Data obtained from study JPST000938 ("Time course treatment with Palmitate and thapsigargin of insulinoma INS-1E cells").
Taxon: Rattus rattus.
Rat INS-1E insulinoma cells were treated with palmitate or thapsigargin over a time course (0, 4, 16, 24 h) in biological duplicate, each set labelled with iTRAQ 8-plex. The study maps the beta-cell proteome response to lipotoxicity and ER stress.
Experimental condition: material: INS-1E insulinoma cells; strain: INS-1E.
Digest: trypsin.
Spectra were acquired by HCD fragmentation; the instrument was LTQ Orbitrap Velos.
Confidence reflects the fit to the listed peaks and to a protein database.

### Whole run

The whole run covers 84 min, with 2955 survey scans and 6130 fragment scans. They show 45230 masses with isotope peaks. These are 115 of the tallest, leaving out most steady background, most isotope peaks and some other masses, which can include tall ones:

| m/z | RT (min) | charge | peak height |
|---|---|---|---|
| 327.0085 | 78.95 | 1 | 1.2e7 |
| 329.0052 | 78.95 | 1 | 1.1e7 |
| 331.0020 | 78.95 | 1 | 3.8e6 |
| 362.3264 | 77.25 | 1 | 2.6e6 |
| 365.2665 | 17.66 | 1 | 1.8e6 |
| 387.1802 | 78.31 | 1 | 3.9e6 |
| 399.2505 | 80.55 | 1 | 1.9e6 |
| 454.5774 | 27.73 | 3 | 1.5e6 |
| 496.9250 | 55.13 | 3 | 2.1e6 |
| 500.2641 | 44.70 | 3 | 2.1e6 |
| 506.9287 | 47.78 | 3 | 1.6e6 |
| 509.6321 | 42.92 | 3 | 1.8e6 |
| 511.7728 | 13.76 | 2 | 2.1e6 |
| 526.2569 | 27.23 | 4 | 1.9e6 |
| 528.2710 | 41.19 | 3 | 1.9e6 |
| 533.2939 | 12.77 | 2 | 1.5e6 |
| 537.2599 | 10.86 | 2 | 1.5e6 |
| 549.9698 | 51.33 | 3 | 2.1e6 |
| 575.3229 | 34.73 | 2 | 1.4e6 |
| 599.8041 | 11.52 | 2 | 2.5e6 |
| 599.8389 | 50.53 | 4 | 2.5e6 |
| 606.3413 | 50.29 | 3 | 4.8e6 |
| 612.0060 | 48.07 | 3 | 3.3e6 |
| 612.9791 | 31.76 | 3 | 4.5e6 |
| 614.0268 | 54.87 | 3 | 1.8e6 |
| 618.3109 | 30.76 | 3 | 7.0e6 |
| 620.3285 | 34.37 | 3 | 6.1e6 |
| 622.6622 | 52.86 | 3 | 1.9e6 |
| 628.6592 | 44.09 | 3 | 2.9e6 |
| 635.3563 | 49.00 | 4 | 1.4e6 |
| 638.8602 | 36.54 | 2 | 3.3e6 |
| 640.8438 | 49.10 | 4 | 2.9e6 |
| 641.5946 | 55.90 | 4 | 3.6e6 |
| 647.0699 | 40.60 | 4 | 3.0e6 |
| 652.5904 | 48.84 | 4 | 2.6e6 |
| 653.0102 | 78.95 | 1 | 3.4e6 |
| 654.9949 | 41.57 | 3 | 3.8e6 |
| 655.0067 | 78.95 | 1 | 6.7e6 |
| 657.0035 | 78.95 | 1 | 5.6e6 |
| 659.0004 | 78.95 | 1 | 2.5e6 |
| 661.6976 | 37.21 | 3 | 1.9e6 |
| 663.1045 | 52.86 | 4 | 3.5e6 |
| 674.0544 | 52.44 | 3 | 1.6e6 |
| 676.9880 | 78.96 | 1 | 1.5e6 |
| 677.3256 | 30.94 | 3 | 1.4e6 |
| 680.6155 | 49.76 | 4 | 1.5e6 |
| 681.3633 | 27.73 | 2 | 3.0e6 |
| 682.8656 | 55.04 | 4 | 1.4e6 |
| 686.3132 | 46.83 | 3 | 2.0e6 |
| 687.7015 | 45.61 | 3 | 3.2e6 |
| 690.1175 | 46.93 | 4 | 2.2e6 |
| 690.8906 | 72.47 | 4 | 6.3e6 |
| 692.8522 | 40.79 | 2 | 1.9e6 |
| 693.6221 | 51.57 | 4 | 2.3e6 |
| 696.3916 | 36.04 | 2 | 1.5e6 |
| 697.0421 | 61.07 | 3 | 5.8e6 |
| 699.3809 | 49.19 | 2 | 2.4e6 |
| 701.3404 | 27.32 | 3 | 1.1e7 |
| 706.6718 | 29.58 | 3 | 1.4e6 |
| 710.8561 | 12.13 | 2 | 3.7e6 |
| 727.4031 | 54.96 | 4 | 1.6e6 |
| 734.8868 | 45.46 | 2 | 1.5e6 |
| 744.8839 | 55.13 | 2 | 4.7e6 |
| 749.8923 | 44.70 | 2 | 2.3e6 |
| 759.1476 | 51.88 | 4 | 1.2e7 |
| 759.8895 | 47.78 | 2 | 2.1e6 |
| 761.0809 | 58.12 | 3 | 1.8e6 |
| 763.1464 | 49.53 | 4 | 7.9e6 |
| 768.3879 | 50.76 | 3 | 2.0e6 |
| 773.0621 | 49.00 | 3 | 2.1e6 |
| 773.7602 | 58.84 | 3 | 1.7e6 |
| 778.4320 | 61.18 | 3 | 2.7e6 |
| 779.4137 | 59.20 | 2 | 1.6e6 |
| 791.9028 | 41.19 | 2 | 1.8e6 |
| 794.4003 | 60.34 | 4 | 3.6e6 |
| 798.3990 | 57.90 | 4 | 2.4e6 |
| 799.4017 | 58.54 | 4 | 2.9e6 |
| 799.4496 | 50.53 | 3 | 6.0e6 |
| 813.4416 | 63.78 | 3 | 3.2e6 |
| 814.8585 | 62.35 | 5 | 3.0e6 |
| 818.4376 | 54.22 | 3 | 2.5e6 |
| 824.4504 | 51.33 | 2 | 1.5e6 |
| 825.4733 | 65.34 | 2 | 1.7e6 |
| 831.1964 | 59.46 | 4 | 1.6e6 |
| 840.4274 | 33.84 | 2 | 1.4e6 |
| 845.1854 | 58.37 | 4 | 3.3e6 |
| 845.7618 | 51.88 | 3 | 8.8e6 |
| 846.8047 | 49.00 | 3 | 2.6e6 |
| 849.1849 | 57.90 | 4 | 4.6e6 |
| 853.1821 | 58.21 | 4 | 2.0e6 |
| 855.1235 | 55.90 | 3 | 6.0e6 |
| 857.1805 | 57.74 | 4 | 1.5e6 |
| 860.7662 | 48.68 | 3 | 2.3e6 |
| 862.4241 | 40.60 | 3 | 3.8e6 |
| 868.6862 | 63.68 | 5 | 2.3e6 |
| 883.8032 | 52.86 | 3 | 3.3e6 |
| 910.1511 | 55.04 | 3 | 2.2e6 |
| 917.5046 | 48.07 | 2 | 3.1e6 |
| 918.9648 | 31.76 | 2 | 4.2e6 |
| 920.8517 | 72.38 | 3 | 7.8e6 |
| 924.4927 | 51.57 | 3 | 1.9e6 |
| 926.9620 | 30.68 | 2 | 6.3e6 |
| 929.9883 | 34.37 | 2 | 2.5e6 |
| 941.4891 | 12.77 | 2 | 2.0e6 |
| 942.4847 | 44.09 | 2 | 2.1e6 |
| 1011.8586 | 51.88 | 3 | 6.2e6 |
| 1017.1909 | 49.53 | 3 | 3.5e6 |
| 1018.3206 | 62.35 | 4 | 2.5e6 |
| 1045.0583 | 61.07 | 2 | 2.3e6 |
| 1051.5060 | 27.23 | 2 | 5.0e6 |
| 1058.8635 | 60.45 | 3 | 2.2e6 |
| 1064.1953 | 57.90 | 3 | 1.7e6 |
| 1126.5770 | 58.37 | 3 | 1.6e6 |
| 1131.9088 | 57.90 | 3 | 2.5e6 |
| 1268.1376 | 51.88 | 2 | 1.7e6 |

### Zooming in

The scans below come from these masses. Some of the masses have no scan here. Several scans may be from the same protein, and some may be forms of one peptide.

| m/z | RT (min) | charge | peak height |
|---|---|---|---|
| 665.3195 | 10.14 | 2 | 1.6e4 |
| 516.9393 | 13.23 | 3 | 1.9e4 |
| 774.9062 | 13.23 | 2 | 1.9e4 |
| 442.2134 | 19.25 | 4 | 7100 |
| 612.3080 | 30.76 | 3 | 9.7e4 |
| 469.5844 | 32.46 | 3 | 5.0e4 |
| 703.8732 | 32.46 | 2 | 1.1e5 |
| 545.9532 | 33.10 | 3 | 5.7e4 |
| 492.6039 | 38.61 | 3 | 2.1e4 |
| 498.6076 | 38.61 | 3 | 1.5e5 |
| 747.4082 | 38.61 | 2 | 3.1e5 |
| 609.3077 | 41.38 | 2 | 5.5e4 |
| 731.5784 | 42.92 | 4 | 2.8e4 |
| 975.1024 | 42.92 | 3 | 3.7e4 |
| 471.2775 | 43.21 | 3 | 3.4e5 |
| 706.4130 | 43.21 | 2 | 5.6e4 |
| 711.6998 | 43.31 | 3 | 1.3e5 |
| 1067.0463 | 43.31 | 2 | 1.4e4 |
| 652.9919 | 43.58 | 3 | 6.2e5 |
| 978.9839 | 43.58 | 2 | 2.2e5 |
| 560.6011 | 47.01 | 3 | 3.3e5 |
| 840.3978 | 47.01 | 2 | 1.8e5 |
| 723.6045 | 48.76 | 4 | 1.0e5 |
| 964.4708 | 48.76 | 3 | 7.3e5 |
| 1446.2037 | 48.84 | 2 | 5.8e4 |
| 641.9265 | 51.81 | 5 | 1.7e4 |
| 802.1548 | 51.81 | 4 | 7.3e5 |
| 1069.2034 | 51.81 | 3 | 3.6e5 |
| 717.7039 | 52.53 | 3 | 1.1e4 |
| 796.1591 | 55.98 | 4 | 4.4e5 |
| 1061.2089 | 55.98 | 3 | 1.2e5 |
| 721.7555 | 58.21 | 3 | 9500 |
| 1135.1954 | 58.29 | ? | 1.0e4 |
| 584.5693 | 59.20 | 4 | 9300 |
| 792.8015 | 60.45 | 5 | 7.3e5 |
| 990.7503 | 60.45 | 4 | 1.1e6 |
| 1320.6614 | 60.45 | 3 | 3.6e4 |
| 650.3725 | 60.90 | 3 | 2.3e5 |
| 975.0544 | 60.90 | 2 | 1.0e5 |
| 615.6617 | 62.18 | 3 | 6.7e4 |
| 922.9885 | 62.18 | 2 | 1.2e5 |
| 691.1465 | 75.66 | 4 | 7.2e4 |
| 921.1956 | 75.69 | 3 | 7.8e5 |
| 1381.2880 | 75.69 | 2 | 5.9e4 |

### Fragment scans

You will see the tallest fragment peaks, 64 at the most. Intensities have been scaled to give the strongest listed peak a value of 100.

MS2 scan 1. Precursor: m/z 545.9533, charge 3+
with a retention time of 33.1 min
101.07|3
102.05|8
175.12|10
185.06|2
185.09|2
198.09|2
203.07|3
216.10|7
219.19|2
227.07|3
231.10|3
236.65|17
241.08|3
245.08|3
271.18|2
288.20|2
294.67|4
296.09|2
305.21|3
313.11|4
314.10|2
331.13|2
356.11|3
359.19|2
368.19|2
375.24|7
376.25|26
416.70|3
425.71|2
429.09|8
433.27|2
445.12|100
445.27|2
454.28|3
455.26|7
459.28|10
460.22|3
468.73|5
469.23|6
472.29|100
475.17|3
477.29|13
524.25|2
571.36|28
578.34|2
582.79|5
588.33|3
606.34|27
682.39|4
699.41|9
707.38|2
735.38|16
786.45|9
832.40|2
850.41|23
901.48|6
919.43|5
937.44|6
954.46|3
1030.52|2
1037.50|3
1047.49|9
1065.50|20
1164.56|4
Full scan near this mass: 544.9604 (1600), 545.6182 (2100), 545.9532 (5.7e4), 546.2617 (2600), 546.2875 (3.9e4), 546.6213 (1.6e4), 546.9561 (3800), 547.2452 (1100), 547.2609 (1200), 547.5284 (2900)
Call: [iTRAQ8plex]-ATEEDSQVPSIR
Estimated confidence: high
Labelled peaks: y1+ (175.12) | y2+ (288.20) | y3+ (375.24) | y4+ (472.29) | y4++ (236.65) | y5+ (571.36) | y6+ (699.41) | y7+ (786.45) | y8+ (901.48) | y9+ (1030.52) | b1+ (376.25) | b2+ (477.29) | b3+ (606.34) | b4+ (735.38) | b5+ (850.41) | b6+ (937.44) | b7+ (1065.50) | b8+ (1164.56) | y2-NH3+ (271.18) | y4-H2O+ (454.28) | y4-NH3+ (455.26) | y6-NH3+ (682.39) | b2-H2O+ (459.28) | b3-H2O+ (588.33) | b5-H2O+ (832.40) | b6-H2O+ (919.43) | b7-H2O+ (1047.49) | a3+ (578.34) | a4+ (707.38) | a7+ (1037.50) | int. DS-H2O (185.06) | int. PS (185.09) | int. SQ-H2O (198.09) | int. DS (203.07) | int. SQ (216.10) | int. ED-H2O (227.07) | int. TE (231.10) | int. ED (245.08) | int. DSQ-H2O (313.11) | int. DSQ (331.13) | int. TEED (475.17) | imm(Q) (101.07) | imm(E) (102.05) | tag ion (305.21)

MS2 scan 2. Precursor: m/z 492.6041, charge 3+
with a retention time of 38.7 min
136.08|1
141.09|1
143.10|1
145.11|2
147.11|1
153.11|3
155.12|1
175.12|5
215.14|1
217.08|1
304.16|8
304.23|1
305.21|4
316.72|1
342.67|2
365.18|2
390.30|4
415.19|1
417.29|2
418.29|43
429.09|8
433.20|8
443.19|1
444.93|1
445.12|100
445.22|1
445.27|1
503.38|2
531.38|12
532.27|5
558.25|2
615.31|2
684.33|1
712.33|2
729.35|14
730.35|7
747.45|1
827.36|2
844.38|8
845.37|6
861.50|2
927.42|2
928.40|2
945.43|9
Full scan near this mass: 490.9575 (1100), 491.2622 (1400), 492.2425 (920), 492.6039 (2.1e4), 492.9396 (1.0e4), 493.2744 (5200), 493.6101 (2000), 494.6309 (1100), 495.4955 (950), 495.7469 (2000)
Call: no reliable match

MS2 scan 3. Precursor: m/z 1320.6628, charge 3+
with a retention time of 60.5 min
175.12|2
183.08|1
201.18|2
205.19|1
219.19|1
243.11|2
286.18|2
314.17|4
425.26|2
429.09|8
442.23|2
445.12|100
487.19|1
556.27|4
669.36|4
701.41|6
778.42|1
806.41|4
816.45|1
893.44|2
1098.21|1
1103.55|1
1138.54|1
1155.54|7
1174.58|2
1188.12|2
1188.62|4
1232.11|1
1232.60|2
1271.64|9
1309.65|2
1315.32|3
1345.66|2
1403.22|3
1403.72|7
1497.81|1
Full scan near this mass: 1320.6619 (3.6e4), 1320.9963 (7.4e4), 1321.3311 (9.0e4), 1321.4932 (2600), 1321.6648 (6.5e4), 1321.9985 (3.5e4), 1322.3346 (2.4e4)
Call: [Acetyl]-SAIQNLHSFDPFADASK[iTRAQ8plex]GDDLLPAGTEDYIHIR
Estimated confidence: high
Labelled peaks: y1+ (175.12) | y3+ (425.26) | y5+ (701.41) | y6+ (816.45) | y9+ (1103.55) | y10+ (1174.58) | y11+ (1271.64) | y13+ (1497.81) | y19++ (1188.12) | y23++ (1403.22) | b3+ (314.17) | b4+ (442.23) | b5+ (556.27) | b6+ (669.36) | b7+ (806.41) | b8+ (893.44) | b10+ (1155.54) | b2-H2O+ (183.08) | a3+ (286.18) | a7+ (778.42) | int. HSFD (487.19) | y19++ 13C (1188.62) | y23++ 13C (1403.72)

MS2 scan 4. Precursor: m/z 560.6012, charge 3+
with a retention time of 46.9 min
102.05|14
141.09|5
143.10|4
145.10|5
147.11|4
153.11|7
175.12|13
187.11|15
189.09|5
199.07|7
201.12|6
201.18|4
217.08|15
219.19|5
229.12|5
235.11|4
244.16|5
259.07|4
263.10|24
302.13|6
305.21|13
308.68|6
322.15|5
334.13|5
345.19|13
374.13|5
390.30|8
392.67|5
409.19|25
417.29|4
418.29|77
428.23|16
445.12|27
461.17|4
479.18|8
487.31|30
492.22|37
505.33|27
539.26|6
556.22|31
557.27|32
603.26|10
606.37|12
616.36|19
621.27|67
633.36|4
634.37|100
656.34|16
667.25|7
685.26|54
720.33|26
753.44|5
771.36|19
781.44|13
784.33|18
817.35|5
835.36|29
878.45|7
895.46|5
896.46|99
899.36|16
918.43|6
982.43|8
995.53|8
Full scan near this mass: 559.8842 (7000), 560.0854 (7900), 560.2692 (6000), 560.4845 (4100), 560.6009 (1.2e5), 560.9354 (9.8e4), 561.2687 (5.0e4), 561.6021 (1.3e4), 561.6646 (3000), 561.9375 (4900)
Call: [iTRAQ8plex]-LSEFDVEM[Oxidation]SM[Oxidation]R
Estimated confidence: high
Labelled peaks: y1+ (175.12) | y2+ (322.15) | y3+ (409.19) | y4+ (556.22) | y5+ (685.26) | y6+ (784.33) | y6++ (392.67) | y7+ (899.36) | b1+ (418.29) | b2+ (505.33) | b3+ (634.37) | b4+ (781.44) | b5+ (896.46) | b6+ (995.53) | y3-CH4SO+ (345.19) | y4-CH4SO+ (492.22) | y5-CH4SO+ (621.27) | y5-H2O+ (667.25) | y5-H2O++ (334.13) | y6-CH4SO+ (720.33) | y7-CH4SO+ (835.36) | y8-CH4SO+ (982.43) | b2-H2O+ (487.31) | b3-H2O+ (616.36) | b5-H2O+ (878.45) | a1+ (390.30) | a3+ (606.37) | a4+ (753.44) | int. SE-CO (189.09) | int. SE-H2O (199.07) | int. VE-CO (201.12) | int. SE (217.08) | int. VE (229.12) | int. FD-CO (235.11) | int. FD (263.10) | int. SEFD (479.18) | imm(E) (102.05) | tag ion (305.21)

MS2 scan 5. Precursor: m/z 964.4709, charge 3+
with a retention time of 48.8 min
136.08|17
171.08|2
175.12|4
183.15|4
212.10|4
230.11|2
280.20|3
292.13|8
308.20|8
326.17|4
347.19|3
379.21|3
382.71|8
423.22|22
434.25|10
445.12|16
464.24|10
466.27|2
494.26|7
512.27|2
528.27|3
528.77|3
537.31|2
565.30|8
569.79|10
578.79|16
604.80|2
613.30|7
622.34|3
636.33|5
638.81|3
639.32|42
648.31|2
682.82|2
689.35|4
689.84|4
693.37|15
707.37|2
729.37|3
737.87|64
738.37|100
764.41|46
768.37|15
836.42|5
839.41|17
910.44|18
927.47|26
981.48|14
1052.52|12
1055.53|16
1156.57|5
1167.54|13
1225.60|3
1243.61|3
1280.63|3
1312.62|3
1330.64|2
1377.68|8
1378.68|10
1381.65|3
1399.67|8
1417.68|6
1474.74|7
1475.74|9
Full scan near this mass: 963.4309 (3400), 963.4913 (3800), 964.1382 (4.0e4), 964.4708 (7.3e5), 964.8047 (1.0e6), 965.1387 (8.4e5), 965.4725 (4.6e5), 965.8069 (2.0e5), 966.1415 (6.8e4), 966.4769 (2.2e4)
Call: [iTRAQ8plex]-ESTAAYQTSSSPPIDAAAAEPYGFR
Estimated confidence: high
Labelled peaks: y1+ (175.12) | y3+ (379.21) | y5+ (639.32) | y6+ (768.37) | y7+ (839.41) | y8+ (910.44) | y9+ (981.48) | y10+ (1052.52) | y11+ (1167.54) | y12+ (1280.63) | y13+ (1377.68) | y13++ (689.35) | y14+ (1474.74) | y14++ (737.87) | b1+ (434.25) | b4+ (693.37) | b5+ (764.41) | b6+ (927.47) | b7+ (1055.53) | b8+ (1156.57) | b9+ (1243.61) | b10+ (1330.64) | b11+ (1417.68) | b9-H2O+ (1225.60) | b10-H2O+ (1312.62) | b11-H2O+ (1399.67) | int. QT-H2O (212.10) | int. QT (230.11) | int. YQ (292.13) | int. PPI (308.20) | int. PID (326.17) | int. PPID (423.22) | int. PPIDA (494.26) | int. PPIDAA (565.30) | imm(Y) (136.08) | y13++ 13C (689.84) | y14++ 13C (738.37) | y13+ 13C (1378.68) | y14+ 13C (1475.74)

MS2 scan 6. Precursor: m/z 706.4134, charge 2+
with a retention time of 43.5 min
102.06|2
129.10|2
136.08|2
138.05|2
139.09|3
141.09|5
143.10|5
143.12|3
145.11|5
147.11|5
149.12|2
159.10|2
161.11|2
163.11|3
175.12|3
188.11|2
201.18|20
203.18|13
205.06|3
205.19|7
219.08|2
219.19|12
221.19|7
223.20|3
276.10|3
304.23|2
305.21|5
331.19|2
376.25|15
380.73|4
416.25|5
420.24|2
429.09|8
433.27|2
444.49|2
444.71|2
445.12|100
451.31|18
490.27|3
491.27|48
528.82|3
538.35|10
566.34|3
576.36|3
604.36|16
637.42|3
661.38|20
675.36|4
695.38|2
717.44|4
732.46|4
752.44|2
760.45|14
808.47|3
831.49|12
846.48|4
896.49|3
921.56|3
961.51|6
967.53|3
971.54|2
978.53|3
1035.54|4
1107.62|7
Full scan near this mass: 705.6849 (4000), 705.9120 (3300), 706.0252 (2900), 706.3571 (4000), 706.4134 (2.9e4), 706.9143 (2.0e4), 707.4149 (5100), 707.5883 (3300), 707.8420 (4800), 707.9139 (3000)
Call: [iTRAQ8plex]-ADILEDK[iTRAQ8plex]
Estimated confidence: fairly high
Alternative assignments: [iTRAQ8plex]-ADLLEDK[iTRAQ8plex] (very low)
I/L variants: identical fragment masses.
Labelled peaks, taking the likeliest candidate: y1+ (451.31) | y2+ (566.34) | y3+ (695.38) | y4+ (808.47) | y5+ (921.56) | b1+ (376.25) | b2+ (491.27) | b3+ (604.36) | b4+ (717.44) | b5+ (846.48) | b6+ (961.51) | a3+ (576.36) | imm(E) (102.06) | tag ion (305.21)

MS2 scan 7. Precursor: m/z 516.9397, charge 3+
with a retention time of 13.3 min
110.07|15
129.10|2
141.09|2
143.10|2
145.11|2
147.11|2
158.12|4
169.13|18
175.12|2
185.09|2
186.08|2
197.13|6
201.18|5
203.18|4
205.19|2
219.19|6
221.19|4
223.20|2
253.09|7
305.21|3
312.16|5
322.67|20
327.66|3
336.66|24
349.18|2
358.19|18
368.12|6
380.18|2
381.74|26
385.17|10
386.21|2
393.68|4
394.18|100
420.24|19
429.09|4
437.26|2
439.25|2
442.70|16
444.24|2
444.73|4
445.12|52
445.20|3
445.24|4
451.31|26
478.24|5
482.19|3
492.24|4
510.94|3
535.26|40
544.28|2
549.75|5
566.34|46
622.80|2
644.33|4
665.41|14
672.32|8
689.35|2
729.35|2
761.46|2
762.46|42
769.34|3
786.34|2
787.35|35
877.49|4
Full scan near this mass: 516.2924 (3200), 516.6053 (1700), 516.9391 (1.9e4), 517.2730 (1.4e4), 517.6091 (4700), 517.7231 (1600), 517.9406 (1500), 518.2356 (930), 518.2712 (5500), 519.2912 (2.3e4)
Call: [iTRAQ8plex]-DDHDPVDK[iTRAQ8plex]
Estimated confidence: high
Labelled peaks: y1+ (451.31) | y2+ (566.34) | y3+ (665.41) | y4+ (762.46) | y4++ (381.74) | y5+ (877.49) | y5++ (439.25) | b1+ (420.24) | b2+ (535.26) | b3+ (672.32) | b3++ (336.66) | b4+ (787.35) | b4++ (394.18) | b5++ (442.70) | b6++ (492.24) | b7++ (549.75) | b3-H2O++ (327.66) | b4-H2O+ (769.34) | b4-H2O++ (385.17) | a3+ (644.33) | parent-H2O+++ (510.94) | int. PV-CO (169.13) | int. PV (197.13) | int. DH (253.09) | int. DPV (312.16) | int. DHD (368.12) | imm(H) (110.07) | tag ion (305.21)

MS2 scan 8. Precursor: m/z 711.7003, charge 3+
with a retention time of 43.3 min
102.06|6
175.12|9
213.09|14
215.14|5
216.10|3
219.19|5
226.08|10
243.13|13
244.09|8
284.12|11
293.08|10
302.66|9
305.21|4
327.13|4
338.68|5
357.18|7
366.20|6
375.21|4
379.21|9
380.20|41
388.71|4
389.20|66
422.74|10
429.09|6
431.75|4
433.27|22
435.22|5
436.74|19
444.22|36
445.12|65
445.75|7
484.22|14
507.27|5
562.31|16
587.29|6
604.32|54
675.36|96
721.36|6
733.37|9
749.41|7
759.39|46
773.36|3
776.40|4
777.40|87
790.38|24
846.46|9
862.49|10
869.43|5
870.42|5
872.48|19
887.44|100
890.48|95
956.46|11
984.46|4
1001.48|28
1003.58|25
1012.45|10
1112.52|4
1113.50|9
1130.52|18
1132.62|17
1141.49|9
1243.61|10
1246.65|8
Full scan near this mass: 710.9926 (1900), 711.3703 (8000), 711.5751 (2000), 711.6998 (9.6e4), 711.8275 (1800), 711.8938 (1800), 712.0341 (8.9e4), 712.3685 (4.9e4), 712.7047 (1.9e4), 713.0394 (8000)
Call: [iTRAQ8plex]-QENTIIENPDAPQGFR
Estimated confidence: high
Labelled peaks: y1+ (175.12) | y3+ (379.21) | y4+ (507.27) | y5+ (604.32) | y5++ (302.66) | y6+ (675.36) | y7+ (790.38) | y8+ (887.44) | y8++ (444.22) | y9+ (1001.48) | y10+ (1130.52) | y11+ (1243.61) | b1+ (433.27) | b2+ (562.31) | b4+ (777.40) | b5+ (890.48) | b6+ (1003.58) | b7+ (1132.62) | b8+ (1246.65) | y5-NH3+ (587.29) | y7-NH3+ (773.36) | y8-H2O+ (869.43) | y8-NH3+ (870.42) | y8-H2O++ (435.22) | y9-NH3+ (984.46) | y10-H2O+ (1112.52) | y10-NH3+ (1113.50) | b4-H2O+ (759.39) | b5-H2O+ (872.48) | a4+ (749.41) | a5+ (862.49) | int. PD (213.09) | int. TI (215.14) | int. NT (216.10) | int. EN-H2O (226.08) | int. IE (243.13) | int. EN (244.09) | int. PDA (284.12) | int. NPD (327.13) | int. IEN (357.18) | imm(E) (102.06) | tag ion (305.21)

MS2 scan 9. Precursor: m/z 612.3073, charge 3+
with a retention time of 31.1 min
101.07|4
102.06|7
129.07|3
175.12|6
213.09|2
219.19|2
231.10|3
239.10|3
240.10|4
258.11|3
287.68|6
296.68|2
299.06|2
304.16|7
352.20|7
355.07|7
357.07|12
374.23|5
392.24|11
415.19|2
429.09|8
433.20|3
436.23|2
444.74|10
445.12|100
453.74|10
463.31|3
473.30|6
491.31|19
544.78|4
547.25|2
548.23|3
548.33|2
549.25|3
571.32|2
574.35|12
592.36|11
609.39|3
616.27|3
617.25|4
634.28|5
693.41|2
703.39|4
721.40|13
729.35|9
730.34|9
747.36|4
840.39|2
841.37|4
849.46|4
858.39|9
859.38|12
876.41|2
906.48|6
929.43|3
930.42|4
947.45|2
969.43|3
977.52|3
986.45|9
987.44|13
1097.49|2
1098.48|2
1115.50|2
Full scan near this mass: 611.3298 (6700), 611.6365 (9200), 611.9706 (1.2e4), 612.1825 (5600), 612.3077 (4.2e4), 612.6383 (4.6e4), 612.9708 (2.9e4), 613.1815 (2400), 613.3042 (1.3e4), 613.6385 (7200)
Call: [iTRAQ8plex]-SVTEQGAE[Dehydrated]LSNEER
Estimated confidence: fairly high
Labelled peaks: y1+ (175.12) | y2+ (304.16) | y3+ (433.20) | y4+ (547.25) | y5+ (634.28) | y6+ (747.36) | y7+ (858.39) | y8+ (929.43) | y9+ (986.45) | b1+ (392.24) | b2+ (491.31) | b3+ (592.36) | b4+ (721.40) | b5+ (849.46) | b6+ (906.48) | b7+ (977.52) | y3-H2O+ (415.19) | y5-H2O+ (616.27) | y5-NH3+ (617.25) | y6-H2O+ (729.35) | y6-NH3+ (730.34) | y7-H2O+ (840.39) | y7-NH3+ (841.37) | y9-NH3+ (969.43) | y10-NH3+ (1097.49) | y10-NH3++ (549.25) | b2-H2O+ (473.30) | b3-H2O+ (574.35) | b4-H2O+ (703.39) | a2+ (463.31) | a4+ (693.41) | int. GA (129.07) | int. TE-H2O (213.09) | int. TE (231.10) | int. GAE[Dehydrated] (240.10) | int. EQ (258.11) | imm(Q) (101.07) | imm(E) (102.06) | y10-NH3+ 13C (1098.48)

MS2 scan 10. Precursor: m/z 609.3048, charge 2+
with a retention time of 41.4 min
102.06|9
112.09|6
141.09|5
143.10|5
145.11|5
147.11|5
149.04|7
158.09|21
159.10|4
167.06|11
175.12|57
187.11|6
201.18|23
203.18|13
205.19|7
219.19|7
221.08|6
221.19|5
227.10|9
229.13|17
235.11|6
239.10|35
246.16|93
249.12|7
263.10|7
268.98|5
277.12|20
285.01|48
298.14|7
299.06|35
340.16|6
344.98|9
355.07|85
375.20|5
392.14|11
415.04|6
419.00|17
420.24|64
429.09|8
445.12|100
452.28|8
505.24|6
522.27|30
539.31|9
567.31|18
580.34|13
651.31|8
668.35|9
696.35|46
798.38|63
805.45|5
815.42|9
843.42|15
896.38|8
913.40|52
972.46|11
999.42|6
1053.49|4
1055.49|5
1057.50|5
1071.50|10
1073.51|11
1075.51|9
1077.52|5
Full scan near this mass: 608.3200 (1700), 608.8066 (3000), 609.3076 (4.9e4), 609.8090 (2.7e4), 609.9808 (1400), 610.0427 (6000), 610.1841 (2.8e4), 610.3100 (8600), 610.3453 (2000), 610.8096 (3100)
Call: [iTRAQ8plex]-DFEFEAR
Estimated confidence: high
Labelled peaks: y1+ (175.12) | y2+ (246.16) | y3+ (375.20) | y4+ (522.27) | y5+ (651.31) | y6+ (798.38) | b1+ (420.24) | b2+ (567.31) | b3+ (696.35) | b4+ (843.42) | b5+ (972.46) | y1-NH3+ (158.09) | y2-NH3+ (229.13) | y4-NH3+ (505.24) | a2+ (539.31) | a3+ (668.35) | a4+ (815.42) | int. FE-CO (249.12) | int. FE (277.12) | imm(E) (102.06) | imm(R-NH3) (112.09)

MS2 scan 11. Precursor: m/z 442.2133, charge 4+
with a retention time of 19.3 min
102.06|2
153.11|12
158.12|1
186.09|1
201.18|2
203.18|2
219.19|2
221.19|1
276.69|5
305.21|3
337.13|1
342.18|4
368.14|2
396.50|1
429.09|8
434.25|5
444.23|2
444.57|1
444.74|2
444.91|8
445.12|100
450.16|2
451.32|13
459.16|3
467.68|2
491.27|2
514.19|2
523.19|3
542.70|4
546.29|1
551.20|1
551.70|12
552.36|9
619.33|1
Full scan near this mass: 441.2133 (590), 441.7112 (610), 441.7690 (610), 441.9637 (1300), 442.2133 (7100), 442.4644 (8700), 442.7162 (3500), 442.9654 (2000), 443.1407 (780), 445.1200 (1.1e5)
Call: [iTRAQ8plex]-M[Oxidation]AC[Carbamidomethyl]TC[Carbamidomethyl]PNC[Carbamidomethyl]K[iTRAQ8plex]
Estimated confidence: low
Labelled peaks: y1+ (451.32) | tag ion (305.21)

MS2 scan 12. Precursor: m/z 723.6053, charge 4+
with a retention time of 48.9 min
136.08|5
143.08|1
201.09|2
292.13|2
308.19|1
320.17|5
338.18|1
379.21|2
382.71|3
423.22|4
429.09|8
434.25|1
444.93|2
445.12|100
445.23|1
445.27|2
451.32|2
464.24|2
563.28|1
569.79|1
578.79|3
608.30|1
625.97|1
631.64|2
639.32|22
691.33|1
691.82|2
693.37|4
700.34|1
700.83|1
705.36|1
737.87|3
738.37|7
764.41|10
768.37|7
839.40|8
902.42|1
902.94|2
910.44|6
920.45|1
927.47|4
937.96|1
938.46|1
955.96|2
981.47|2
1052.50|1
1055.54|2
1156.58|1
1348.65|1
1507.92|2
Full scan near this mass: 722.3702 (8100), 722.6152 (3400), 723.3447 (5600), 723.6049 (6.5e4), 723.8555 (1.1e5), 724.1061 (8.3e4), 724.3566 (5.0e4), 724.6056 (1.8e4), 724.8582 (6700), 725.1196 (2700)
Same neutral mass as scan 5, in a different charge state and at about the same time. Shared peaks include that scan's y3+, y5+, y6+, y7+, y8+, y9+, y10+ and y14++.
Call: [iTRAQ8plex]-ESTAAYQTSSSPPIDAAAAEPYGFR
Estimated confidence: high
Labelled peaks: y3+ (379.21) | y5+ (639.32) | y5++ (320.17) | y6+ (768.37) | y7+ (839.40) | y8+ (910.44) | y9+ (981.47) | y10+ (1052.50) | y14++ (737.87) | b4+ (693.37) | b5+ (764.41) | b6+ (927.47) | b7+ (1055.54) | b8+ (1156.58) | int. PPI (308.19) | int. PPID (423.22) | imm(Y) (136.08)

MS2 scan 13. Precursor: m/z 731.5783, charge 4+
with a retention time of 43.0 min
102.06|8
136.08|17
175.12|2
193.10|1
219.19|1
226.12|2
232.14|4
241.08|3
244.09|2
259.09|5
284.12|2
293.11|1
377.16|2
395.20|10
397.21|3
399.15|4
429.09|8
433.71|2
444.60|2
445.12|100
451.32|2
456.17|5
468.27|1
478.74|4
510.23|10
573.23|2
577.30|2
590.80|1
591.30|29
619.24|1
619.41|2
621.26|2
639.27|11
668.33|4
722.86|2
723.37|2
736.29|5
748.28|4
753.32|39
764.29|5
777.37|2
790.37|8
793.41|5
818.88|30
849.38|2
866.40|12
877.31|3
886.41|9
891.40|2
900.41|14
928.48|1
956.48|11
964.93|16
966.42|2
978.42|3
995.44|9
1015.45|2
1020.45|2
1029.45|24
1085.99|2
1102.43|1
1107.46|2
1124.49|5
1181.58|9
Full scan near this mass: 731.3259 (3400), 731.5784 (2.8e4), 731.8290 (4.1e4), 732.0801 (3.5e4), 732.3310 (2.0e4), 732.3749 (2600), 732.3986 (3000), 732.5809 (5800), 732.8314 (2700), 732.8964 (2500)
Call: [iTRAQ8plex]-YTSHYPQPGEDGYEEINEDYGR
Estimated confidence: high
Labelled peaks: y1+ (175.12) | y2+ (232.14) | y3+ (395.20) | y4+ (510.23) | y5+ (639.27) | y6+ (753.32) | y6++ (377.16) | y7+ (866.40) | y7++ (433.71) | y8+ (995.44) | y9+ (1124.49) | b1+ (468.27) | b4+ (793.41) | b4++ (397.21) | b5+ (956.48) | b5++ (478.74) | b7+ (1181.58) | b7++ (591.30) | b9++ (668.33) | b11++ (790.37) | b12++ (818.88) | b13++ (900.41) | b14++ (964.93) | b15++ (1029.45) | b16++ (1085.99) | y5-H2O+ (621.26) | y6-NH3+ (736.29) | y8-NH3+ (978.42) | y9-NH3+ (1107.46) | b13-H2O++ (891.40) | b15-H2O++ (1020.45) | a5+ (928.48) | int. PQ (226.12) | int. EE-H2O (241.08) | int. NE (244.09) | int. EE (259.09) | int. PGE (284.12) | int. YE (293.11) | int. PGED (399.15) | int. PGEDG (456.17) | int. PGEDGY (619.24) | imm(E) (102.06) | imm(Y) (136.08)

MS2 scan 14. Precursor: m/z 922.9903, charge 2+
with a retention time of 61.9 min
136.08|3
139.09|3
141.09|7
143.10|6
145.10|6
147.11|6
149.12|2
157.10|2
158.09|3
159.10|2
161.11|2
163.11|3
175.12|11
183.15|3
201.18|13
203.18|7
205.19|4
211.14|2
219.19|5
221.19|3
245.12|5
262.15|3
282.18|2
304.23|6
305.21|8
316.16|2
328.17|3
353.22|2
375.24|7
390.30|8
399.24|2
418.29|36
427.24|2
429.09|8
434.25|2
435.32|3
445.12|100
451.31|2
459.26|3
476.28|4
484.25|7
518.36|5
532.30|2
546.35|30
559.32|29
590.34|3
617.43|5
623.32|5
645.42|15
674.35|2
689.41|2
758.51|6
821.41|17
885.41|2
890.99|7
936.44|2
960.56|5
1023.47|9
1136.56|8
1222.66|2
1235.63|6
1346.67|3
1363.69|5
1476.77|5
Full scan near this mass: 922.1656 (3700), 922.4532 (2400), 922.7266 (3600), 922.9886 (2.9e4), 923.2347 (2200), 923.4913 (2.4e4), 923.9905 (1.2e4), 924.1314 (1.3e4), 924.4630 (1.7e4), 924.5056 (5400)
Call: [iTRAQ8plex]-LQVISDFDM[Oxidation]TLSR
Estimated confidence: high
Labelled peaks: y1+ (175.12) | y2+ (262.15) | y3+ (375.24) | y4+ (476.28) | y5+ (623.32) | y7+ (885.41) | b1+ (418.29) | b2+ (546.35) | b3+ (645.42) | b4+ (758.51) | b6+ (960.56) | b8+ (1222.66) | y1-NH3+ (158.09) | y2-NH3+ (245.12) | y4-NH3+ (459.26) | y5-CH4SO+ (559.32) | y6-CH4SO+ (674.35) | y7-CH4SO+ (821.41) | y8-CH4SO+ (936.44) | y9-CH4SO+ (1023.47) | y10-CH4SO+ (1136.56) | y11-CH4SO+ (1235.63) | y12-CH4SO+ (1363.69) | a1+ (390.30) | a2+ (518.36) | a3+ (617.43) | parent-CH4SO++ (890.99) | tag ion (305.21)

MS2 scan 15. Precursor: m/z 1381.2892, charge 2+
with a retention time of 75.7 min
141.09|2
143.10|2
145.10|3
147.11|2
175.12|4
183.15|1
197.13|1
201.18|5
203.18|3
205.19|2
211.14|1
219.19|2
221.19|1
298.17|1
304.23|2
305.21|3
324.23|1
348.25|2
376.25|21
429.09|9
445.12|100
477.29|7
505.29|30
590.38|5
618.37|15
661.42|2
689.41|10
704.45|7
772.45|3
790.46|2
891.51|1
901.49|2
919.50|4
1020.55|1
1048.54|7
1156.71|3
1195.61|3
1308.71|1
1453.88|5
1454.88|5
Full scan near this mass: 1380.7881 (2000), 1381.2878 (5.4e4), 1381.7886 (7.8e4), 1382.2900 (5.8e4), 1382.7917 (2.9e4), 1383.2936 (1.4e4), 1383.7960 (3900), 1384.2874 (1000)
Call: [iTRAQ8plex]-AELATEEFLPVTPILEGFVILR
Estimated confidence: high
Labelled peaks: y1+ (175.12) | y6+ (704.45) | y10+ (1156.71) | y13+ (1453.88) | b1+ (376.25) | b2+ (505.29) | b3+ (618.37) | b4+ (689.41) | b5+ (790.46) | b6+ (919.50) | b7+ (1048.54) | b8+ (1195.61) | b9+ (1308.71) | b5-H2O+ (772.45) | b6-H2O+ (901.49) | a1+ (348.25) | a2+ (477.29) | a3+ (590.38) | a4+ (661.42) | a6+ (891.51) | a7+ (1020.55) | int. LP-CO (183.15) | int. PV (197.13) | int. LP (211.14) | int. PVT (298.17) | int. PIL (324.23) | tag ion (305.21) | y13+ 13C (1454.88)

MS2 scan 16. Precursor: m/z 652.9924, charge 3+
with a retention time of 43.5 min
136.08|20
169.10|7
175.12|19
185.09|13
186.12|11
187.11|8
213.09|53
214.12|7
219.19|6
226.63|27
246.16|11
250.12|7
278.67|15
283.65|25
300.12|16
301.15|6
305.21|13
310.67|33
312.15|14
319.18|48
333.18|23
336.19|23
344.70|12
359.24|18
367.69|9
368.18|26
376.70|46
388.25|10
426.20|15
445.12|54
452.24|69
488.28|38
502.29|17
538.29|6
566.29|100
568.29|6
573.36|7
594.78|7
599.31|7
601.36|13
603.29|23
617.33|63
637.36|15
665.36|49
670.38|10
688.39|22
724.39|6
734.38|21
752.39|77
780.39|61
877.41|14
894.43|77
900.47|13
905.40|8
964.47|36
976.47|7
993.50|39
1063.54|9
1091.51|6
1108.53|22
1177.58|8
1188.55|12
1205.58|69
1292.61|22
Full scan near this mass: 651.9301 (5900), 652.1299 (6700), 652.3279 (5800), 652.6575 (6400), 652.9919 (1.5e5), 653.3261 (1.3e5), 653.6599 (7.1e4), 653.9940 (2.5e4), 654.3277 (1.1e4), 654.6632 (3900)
Call: [iTRAQ8plex]-M[Oxidation]NVSPDVNYEELAR
Estimated confidence: high
Labelled peaks: y1+ (175.12) | y2+ (246.16) | y3+ (359.24) | y4+ (488.28) | y5+ (617.33) | y6+ (780.39) | y7+ (894.43) | y8+ (993.50) | y9+ (1108.53) | y10+ (1205.58) | y10++ (603.29) | y11+ (1292.61) | b1+ (452.24) | b2+ (566.29) | b3+ (665.36) | b4+ (752.39) | b6+ (964.47) | b7+ (1063.54) | b8+ (1177.58) | y5-H2O+ (599.31) | y7-NH3+ (877.41) | y8-NH3+ (976.47) | y9-NH3+ (1091.51) | y10-NH3+ (1188.55) | y10-NH3++ (594.78) | b2-CH4SO+ (502.29) | b3-CH4SO+ (601.36) | b4-CH4SO+ (688.39) | b4-H2O+ (734.38) | b6-CH4SO+ (900.47) | a2+ (538.29) | a3+ (637.36) | a4+ (724.39) | int. VS-H2O (169.10) | int. SP (185.09) | int. NV-CO (186.12) | int. VS (187.11) | int. PD (213.09) | int. NV (214.12) | int. SPD (300.12) | int. NVS (301.15) | int. PDV (312.15) | int. PDVN (426.20) | imm(Y) (136.08) | tag ion (305.21)

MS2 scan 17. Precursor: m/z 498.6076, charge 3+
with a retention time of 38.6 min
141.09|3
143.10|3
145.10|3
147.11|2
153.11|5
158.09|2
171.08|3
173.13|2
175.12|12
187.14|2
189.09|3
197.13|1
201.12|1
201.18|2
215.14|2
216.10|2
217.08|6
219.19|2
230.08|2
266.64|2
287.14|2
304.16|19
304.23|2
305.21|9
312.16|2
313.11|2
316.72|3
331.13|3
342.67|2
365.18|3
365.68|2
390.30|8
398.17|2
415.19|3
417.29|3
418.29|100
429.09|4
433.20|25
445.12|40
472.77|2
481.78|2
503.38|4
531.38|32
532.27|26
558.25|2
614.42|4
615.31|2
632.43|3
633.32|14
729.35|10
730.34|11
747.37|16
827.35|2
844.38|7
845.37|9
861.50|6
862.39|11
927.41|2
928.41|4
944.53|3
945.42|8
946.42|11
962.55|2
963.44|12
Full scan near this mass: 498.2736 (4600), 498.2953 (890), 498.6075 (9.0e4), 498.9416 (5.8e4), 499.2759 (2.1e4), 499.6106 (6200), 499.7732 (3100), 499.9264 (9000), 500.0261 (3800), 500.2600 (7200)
Call: [iTRAQ8plex]-LITDNTVEER
Estimated confidence: high
Labelled peaks: y1+ (175.12) | y2+ (304.16) | y3+ (433.20) | y4+ (532.27) | y4++ (266.64) | y5+ (633.32) | y6+ (747.37) | y7+ (862.39) | y8+ (963.44) | b1+ (418.29) | b2+ (531.38) | b3+ (632.43) | b5+ (861.50) | b6+ (962.55) | y1-NH3+ (158.09) | y2-NH3+ (287.14) | y3-H2O+ (415.19) | y5-H2O+ (615.31) | y6-H2O+ (729.35) | y6-NH3+ (730.34) | y6-H2O++ (365.18) | y6-NH3++ (365.68) | y7-H2O+ (844.38) | y7-NH3+ (845.37) | y8-H2O+ (945.42) | y8-NH3+ (946.42) | b3-H2O+ (614.42) | b6-H2O+ (944.53) | a1+ (390.30) | a2+ (503.38) | int. TV-CO (173.13) | int. IT-CO (187.14) | int. TD-CO (189.09) | int. IT-H2O (197.13) | int. TV (201.12) | int. IT (215.14) | int. NT (216.10) | int. TD (217.08) | int. DN (230.08) | int. TDN-H2O (313.11) | int. TDN (331.13) | tag ion (305.21)

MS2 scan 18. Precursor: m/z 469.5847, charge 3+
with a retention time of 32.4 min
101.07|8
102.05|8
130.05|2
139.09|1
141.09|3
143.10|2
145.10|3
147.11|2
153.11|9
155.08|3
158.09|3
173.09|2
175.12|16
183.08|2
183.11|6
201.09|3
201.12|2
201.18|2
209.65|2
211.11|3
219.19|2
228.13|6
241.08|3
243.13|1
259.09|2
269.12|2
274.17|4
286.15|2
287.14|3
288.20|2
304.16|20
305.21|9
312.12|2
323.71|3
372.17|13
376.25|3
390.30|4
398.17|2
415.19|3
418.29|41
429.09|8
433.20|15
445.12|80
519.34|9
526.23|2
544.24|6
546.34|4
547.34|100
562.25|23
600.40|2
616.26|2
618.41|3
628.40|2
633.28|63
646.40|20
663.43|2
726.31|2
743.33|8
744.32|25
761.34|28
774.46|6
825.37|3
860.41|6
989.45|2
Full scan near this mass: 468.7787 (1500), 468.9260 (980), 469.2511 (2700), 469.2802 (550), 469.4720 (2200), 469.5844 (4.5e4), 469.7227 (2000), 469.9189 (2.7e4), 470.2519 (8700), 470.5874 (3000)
Call: [iTRAQ8plex]-LEVQAEEER
Estimated confidence: high
Labelled peaks: y1+ (175.12) | y2+ (304.16) | y3+ (433.20) | y4+ (562.25) | y5+ (633.28) | y6+ (761.34) | y7+ (860.41) | y8+ (989.45) | b1+ (418.29) | b2+ (547.34) | b3+ (646.40) | b4+ (774.46) | y1-NH3+ (158.09) | y2-H2O+ (286.15) | y2-NH3+ (287.14) | y3-H2O+ (415.19) | y4-H2O+ (544.24) | y5-NH3+ (616.26) | y6-H2O+ (743.33) | y6-NH3+ (744.32) | y6-H2O++ (372.17) | b3-H2O+ (628.40) | a1+ (390.30) | a2+ (519.34) | a3+ (618.41) | int. AE-CO (173.09) | int. AE-H2O (183.08) | int. AE (201.09) | int. VQ (228.13) | int. EE-H2O (241.08) | int. EE (259.09) | imm(Q) (101.07) | imm(E) (102.05) | tag ion (305.21)

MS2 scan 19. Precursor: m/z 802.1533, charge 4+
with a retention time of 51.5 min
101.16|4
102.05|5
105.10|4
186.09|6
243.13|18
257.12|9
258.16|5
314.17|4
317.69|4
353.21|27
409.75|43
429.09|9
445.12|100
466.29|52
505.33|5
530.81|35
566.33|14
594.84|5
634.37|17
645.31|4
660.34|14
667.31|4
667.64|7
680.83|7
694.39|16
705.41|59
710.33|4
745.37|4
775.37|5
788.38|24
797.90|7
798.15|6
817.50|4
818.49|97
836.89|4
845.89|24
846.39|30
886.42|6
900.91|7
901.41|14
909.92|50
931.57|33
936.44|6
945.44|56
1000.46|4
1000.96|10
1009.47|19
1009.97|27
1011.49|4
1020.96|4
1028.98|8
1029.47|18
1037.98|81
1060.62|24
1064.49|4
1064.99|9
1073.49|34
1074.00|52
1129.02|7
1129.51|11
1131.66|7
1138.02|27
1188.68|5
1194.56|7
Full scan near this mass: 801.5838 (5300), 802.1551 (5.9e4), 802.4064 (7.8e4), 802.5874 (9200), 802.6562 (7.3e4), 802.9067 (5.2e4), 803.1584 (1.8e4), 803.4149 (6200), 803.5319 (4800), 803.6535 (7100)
Call: [iTRAQ8plex]-SIEALLEAGQAQDSQASRAEADQQQTR
Estimated confidence: high
Labelled peaks: y5+ (660.34) | y6+ (775.37) | y11++ (645.31) | y12++ (680.83) | y14++ (788.38) | y15++ (845.89) | y16++ (909.92) | y17++ (945.44) | y18++ (1009.47) | y19++ (1037.98) | y20++ (1073.49) | y21++ (1138.02) | y22++ (1194.56) | b2+ (505.33) | b3+ (634.37) | b4+ (705.41) | b5+ (818.49) | b6+ (931.57) | b7+ (1060.62) | b8+ (1131.66) | b9+ (1188.68) | y2-H2O+ (258.16) | y15-H2O++ (836.89) | y16-H2O++ (900.91) | y16-NH3++ (901.41) | y17-H2O++ (936.44) | y18-H2O++ (1000.46) | y18-NH3++ (1000.96) | y19-H2O++ (1028.98) | y20-H2O++ (1064.49) | y20-NH3++ (1064.99) | y21-H2O++ (1129.02) | y21-NH3++ (1129.51) | parent-NH3++++ (797.90) | int. GQ (186.09) | int. IE (243.13) | int. QQ (257.12) | int. IEA (314.17) | imm(E) (102.05) | parent-NH3++++ 13C (798.15) | y15++ 13C (846.39) | y18++ 13C (1009.97) | y19-H2O++ 13C (1029.47) | y20++ 13C (1074.00)

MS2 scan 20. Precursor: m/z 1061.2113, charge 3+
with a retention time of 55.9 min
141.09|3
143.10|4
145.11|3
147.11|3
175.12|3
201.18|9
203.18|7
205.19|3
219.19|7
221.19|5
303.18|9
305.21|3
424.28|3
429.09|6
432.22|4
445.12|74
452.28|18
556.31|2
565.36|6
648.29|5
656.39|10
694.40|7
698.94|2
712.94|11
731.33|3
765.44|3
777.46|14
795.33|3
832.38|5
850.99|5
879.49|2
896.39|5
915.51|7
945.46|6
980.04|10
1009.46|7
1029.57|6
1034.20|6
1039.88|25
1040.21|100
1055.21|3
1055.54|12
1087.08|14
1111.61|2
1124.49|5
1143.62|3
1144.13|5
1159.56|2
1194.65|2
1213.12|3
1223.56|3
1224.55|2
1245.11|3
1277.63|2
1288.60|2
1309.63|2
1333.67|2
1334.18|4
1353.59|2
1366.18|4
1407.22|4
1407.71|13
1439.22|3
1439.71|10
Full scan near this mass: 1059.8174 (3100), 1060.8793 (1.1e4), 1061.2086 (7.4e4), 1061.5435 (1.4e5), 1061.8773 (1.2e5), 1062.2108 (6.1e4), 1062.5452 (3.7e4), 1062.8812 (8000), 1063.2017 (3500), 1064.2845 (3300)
Call: [iTRAQ8plex]-FLEANK[iTRAQ8plex]IEFEEVDITM[Oxidation]SEEQR
Estimated confidence: high
Labelled peaks: y1+ (175.12) | y2+ (303.18) | y3+ (432.22) | y5+ (648.29) | y6+ (795.33) | y7+ (896.39) | y8+ (1009.46) | y9+ (1124.49) | y10+ (1223.56) | b1+ (452.28) | b2+ (565.36) | b3+ (694.40) | b4+ (765.44) | b5+ (879.49) | b6++ (656.39) | b7++ (712.94) | b8++ (777.46) | b9++ (850.99) | b10++ (915.51) | b11++ (980.04) | b12++ (1029.57) | b13++ (1087.08) | b14++ (1143.62) | y6-CH4SO+ (731.33) | y7-CH4SO+ (832.38) | y8-CH4SO+ (945.46) | y10-CH4SO+ (1159.56) | y11-CH4SO+ (1288.60) | a1+ (424.28) | parent-CH4SO+++ (1039.88) | parent-H2O+++ (1055.21) | parent-NH3+++ (1055.54) | tag ion (305.21) | b14++ 13C (1144.13) | y10+ 13C (1224.55)

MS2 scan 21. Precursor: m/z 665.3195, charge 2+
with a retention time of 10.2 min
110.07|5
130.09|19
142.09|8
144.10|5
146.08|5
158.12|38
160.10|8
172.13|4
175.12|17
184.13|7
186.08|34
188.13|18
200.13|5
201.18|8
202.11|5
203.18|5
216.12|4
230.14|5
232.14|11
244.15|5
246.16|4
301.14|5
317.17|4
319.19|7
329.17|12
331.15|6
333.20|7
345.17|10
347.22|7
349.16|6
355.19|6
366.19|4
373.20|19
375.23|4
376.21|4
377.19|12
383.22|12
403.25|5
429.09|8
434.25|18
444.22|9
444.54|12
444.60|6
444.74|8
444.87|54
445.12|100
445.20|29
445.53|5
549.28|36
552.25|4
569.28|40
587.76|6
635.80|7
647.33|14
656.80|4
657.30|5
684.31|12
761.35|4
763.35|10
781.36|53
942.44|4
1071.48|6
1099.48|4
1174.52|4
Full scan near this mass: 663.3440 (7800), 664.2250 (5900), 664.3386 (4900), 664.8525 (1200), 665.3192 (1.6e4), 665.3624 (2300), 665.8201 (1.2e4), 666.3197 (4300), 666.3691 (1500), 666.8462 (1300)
Call: [iTRAQ8plex]-EDPDGEHAR
Estimated confidence: high
Labelled peaks: y1+ (175.12) | y2+ (246.16) | y3+ (383.22) | y5+ (569.28) | y6+ (684.31) | y7+ (781.36) | b1+ (434.25) | b2+ (549.28) | y3-NH3+ (366.19) | y5-NH3+ (552.25) | y7-H2O+ (763.35) | imm(H) (110.07)

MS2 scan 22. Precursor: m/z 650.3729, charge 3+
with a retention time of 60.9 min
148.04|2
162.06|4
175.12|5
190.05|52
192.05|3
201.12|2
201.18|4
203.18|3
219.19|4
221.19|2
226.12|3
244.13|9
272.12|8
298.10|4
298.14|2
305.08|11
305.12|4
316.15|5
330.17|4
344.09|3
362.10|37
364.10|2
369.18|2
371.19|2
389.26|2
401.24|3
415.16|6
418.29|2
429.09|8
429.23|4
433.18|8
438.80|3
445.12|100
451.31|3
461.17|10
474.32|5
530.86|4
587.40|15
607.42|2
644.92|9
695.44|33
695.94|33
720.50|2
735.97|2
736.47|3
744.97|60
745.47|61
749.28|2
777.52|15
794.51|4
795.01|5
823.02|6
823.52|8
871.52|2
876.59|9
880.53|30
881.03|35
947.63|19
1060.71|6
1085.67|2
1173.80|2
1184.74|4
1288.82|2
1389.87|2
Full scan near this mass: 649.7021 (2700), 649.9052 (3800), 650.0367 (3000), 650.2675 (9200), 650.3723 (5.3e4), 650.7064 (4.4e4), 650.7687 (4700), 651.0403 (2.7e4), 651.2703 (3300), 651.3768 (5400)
Call: [Acetyl]-M[Oxidation]DGVVTDLIAVGLK[iTRAQ8plex]R
Estimated confidence: high
Labelled peaks: y1+ (175.12) | y2+ (607.42) | y3+ (720.50) | y4+ (777.52) | y4++ (389.26) | y5+ (876.59) | y5++ (438.80) | y6+ (947.63) | y6++ (474.32) | y7+ (1060.71) | y7++ (530.86) | y8+ (1173.80) | y8++ (587.40) | y9+ (1288.82) | y9++ (644.92) | y10+ (1389.87) | y10++ (695.44) | y11++ (744.97) | y12++ (794.51) | y13++ (823.02) | y14++ (880.53) | b1+ (190.05) | b2+ (305.08) | b3+ (362.10) | b4+ (461.17) | y11-H2O++ (735.97) | y14-H2O++ (871.52) | b3-CH4SO+ (298.10) | b3-H2O+ (344.09) | a1+ (162.06) | a4+ (433.18) | int. VT (201.12) | int. DGV (272.12) | int. VTD-H2O (298.14) | int. VTD (316.15) | int. TDL (330.17) | int. DGVV (371.19) | int. VTDL (429.23) | y10++ 13C (695.94) | y11-H2O++ 13C (736.47) | y11++ 13C (745.47) | y12++ 13C (795.01) | y13++ 13C (823.52) | y14++ 13C (881.03)

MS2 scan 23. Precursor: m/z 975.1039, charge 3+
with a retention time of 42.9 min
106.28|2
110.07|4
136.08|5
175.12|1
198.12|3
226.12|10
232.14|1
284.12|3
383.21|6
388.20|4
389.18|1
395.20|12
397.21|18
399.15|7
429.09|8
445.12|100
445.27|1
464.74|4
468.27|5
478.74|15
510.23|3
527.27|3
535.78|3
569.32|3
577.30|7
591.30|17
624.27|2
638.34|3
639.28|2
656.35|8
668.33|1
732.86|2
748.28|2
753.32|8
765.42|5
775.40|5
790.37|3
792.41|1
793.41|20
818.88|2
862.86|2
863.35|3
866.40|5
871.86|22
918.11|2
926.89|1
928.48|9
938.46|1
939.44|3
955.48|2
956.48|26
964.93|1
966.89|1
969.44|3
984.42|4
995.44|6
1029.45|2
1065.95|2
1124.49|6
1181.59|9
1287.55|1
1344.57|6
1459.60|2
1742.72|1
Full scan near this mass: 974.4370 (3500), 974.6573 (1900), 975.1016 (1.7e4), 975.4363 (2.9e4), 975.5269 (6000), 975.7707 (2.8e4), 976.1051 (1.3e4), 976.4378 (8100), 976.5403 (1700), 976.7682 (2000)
Same neutral mass as scan 13, at another charge and at about the same time. Shared peaks include scan 13's y2+, y3+, y4+, y5+, y6+, y7+, y8+ and y9+.
Call: [iTRAQ8plex]-YTSHYPQPGEDGYEEINEDYGR
Estimated confidence: high
Labelled peaks: y1+ (175.12) | y2+ (232.14) | y3+ (395.20) | y4+ (510.23) | y5+ (639.28) | y6+ (753.32) | y7+ (866.40) | y8+ (995.44) | y9+ (1124.49) | y10+ (1287.55) | y11+ (1344.57) | y12+ (1459.60) | y15+ (1742.72) | y15++ (871.86) | y17++ (984.42) | y18++ (1065.95) | b1+ (468.27) | b2+ (569.32) | b3+ (656.35) | b4+ (793.41) | b4++ (397.21) | b5+ (956.48) | b5++ (478.74) | b6++ (527.27) | b7+ (1181.59) | b7++ (591.30) | b9++ (668.33) | b10++ (732.86) | b11++ (790.37) | b12++ (818.88) | b14++ (964.93) | b15++ (1029.45) | y15-H2O++ (862.86) | y15-NH3++ (863.35) | y16-H2O++ (926.89) | b3-H2O+ (638.34) | b4-H2O+ (775.40) | b4-H2O++ (388.20) | b5-H2O+ (938.46) | a4+ (765.42) | a5+ (928.48) | parent-NH3+++ (969.44) | int. PQ-CO (198.12) | int. PQ (226.12) | int. PGE (284.12) | int. YPQ (389.18) | int. PGED (399.15) | int. PQPGED (624.27) | imm(H) (110.07) | imm(Y) (136.08)

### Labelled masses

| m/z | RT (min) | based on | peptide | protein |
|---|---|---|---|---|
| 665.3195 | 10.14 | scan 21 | [iTRAQ8plex]-EDPDGEHAR | Hnrnpm |
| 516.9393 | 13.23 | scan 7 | [iTRAQ8plex]-DDHDPVDK[iTRAQ8plex] | Hnrnpa2b1 |
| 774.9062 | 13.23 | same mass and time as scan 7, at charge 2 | [iTRAQ8plex]-DDHDPVDK[iTRAQ8plex] | Hnrnpa2b1 |
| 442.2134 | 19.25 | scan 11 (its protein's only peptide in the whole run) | [iTRAQ8plex]-M[Oxidation]AC[Carbamidomethyl]TC[Carbamidomethyl]PNC[Carbamidomethyl]K[iTRAQ8plex] (uncertain) | Sp2, if the peptide is right (rests on one peptide) |
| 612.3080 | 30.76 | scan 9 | [iTRAQ8plex]-SVTEQGAE[Dehydrated]LSNEER | Ywhaz |
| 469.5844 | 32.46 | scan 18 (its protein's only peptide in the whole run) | [iTRAQ8plex]-LEVQAEEER | Pnn (rests on one peptide) |
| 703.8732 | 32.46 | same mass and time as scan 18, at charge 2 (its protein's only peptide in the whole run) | [iTRAQ8plex]-LEVQAEEER | Pnn (rests on one peptide) |
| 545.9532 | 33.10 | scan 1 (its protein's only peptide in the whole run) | [iTRAQ8plex]-ATEEDSQVPSIR | Galnt1 (rests on one peptide) |
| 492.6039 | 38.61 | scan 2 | no label | - |
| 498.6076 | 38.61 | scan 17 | [iTRAQ8plex]-LITDNTVEER | Smarca1 |
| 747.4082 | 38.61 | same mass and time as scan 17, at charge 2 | [iTRAQ8plex]-LITDNTVEER | Smarca1 |
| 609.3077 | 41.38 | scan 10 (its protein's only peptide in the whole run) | [iTRAQ8plex]-DFEFEAR | Zc3h10 (rests on one peptide) |
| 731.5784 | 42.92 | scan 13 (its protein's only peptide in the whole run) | [iTRAQ8plex]-YTSHYPQPGEDGYEEINEDYGR | Slc35g2 (rests on one peptide) |
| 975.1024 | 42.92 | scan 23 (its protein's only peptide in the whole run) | [iTRAQ8plex]-YTSHYPQPGEDGYEEINEDYGR | Slc35g2 (rests on one peptide) |
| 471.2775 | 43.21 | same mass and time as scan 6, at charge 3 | [iTRAQ8plex]-ADILEDK[iTRAQ8plex] | Hnrnpm |
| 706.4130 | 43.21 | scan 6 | [iTRAQ8plex]-ADILEDK[iTRAQ8plex] | Hnrnpm |
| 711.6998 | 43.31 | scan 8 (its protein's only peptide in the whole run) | [iTRAQ8plex]-QENTIIENPDAPQGFR | Arfgef3 (rests on one peptide) |
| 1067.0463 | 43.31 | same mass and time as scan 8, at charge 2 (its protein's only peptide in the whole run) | [iTRAQ8plex]-QENTIIENPDAPQGFR | Arfgef3 (rests on one peptide) |
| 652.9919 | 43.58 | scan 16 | [iTRAQ8plex]-M[Oxidation]NVSPDVNYEELAR | Psmc3 |
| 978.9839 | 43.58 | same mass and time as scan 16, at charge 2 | [iTRAQ8plex]-M[Oxidation]NVSPDVNYEELAR | Psmc3 |
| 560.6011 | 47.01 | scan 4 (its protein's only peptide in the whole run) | [iTRAQ8plex]-LSEFDVEM[Oxidation]SM[Oxidation]R | Thop1 (rests on one peptide) |
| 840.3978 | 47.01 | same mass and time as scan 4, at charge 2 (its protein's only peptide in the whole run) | [iTRAQ8plex]-LSEFDVEM[Oxidation]SM[Oxidation]R | Thop1 (rests on one peptide) |
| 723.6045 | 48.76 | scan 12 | [iTRAQ8plex]-ESTAAYQTSSSPPIDAAAAEPYGFR | Map1b |
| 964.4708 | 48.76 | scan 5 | [iTRAQ8plex]-ESTAAYQTSSSPPIDAAAAEPYGFR | Map1b |
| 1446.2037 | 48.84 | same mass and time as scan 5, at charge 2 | [iTRAQ8plex]-ESTAAYQTSSSPPIDAAAAEPYGFR | Map1b |
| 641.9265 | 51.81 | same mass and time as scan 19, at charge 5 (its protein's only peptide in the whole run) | [iTRAQ8plex]-SIEALLEAGQAQDSQASRAEADQQQTR | Rrbp1 (rests on one peptide) |
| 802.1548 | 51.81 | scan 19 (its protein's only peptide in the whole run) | [iTRAQ8plex]-SIEALLEAGQAQDSQASRAEADQQQTR | Rrbp1 (rests on one peptide) |
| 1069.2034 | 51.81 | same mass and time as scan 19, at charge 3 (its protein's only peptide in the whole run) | [iTRAQ8plex]-SIEALLEAGQAQDSQASRAEADQQQTR | Rrbp1 (rests on one peptide) |
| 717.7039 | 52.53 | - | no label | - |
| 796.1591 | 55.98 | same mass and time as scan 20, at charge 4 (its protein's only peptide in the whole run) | [iTRAQ8plex]-FLEANK[iTRAQ8plex]IEFEEVDITM[Oxidation]SEEQR | Sh3bgrl2 (rests on one peptide) |
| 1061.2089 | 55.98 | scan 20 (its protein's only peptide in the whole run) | [iTRAQ8plex]-FLEANK[iTRAQ8plex]IEFEEVDITM[Oxidation]SEEQR | Sh3bgrl2 (rests on one peptide) |
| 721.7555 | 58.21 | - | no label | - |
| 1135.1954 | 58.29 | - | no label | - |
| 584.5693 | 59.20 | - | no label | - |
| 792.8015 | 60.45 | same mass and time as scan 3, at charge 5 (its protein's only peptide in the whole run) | [Acetyl]-SAIQNLHSFDPFADASK[iTRAQ8plex]GDDLLPAGTEDYIHIR | Eif1 (rests on one peptide) |
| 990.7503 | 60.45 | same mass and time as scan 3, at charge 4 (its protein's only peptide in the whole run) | [Acetyl]-SAIQNLHSFDPFADASK[iTRAQ8plex]GDDLLPAGTEDYIHIR | Eif1 (rests on one peptide) |
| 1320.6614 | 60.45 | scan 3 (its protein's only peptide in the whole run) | [Acetyl]-SAIQNLHSFDPFADASK[iTRAQ8plex]GDDLLPAGTEDYIHIR | Eif1 (rests on one peptide) |
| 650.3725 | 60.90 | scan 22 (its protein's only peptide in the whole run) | [Acetyl]-M[Oxidation]DGVVTDLIAVGLK[iTRAQ8plex]R | Rod1 (rests on one peptide) |
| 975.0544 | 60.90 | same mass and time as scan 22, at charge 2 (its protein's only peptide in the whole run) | [Acetyl]-M[Oxidation]DGVVTDLIAVGLK[iTRAQ8plex]R | Rod1 (rests on one peptide) |
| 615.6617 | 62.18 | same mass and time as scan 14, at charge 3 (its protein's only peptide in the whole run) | [iTRAQ8plex]-LQVISDFDM[Oxidation]TLSR | Nt5c3b (rests on one peptide) |
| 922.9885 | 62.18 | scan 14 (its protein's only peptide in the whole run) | [iTRAQ8plex]-LQVISDFDM[Oxidation]TLSR | Nt5c3b (rests on one peptide) |
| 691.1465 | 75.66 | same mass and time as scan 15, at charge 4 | [iTRAQ8plex]-AELATEEFLPVTPILEGFVILR | Psmd2 |
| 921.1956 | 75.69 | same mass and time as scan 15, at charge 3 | [iTRAQ8plex]-AELATEEFLPVTPILEGFVILR | Psmd2 |
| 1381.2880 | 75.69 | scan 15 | [iTRAQ8plex]-AELATEEFLPVTPILEGFVILR | Psmd2 |

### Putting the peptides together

- Scans 6 and 21: 2 peptides of Heterogeneous nuclear ribonucleoprotein M (Hnrnpm, Q62826, Rattus norvegicus). These scans cover residues 145-153 and 193-199 of its 690 residues.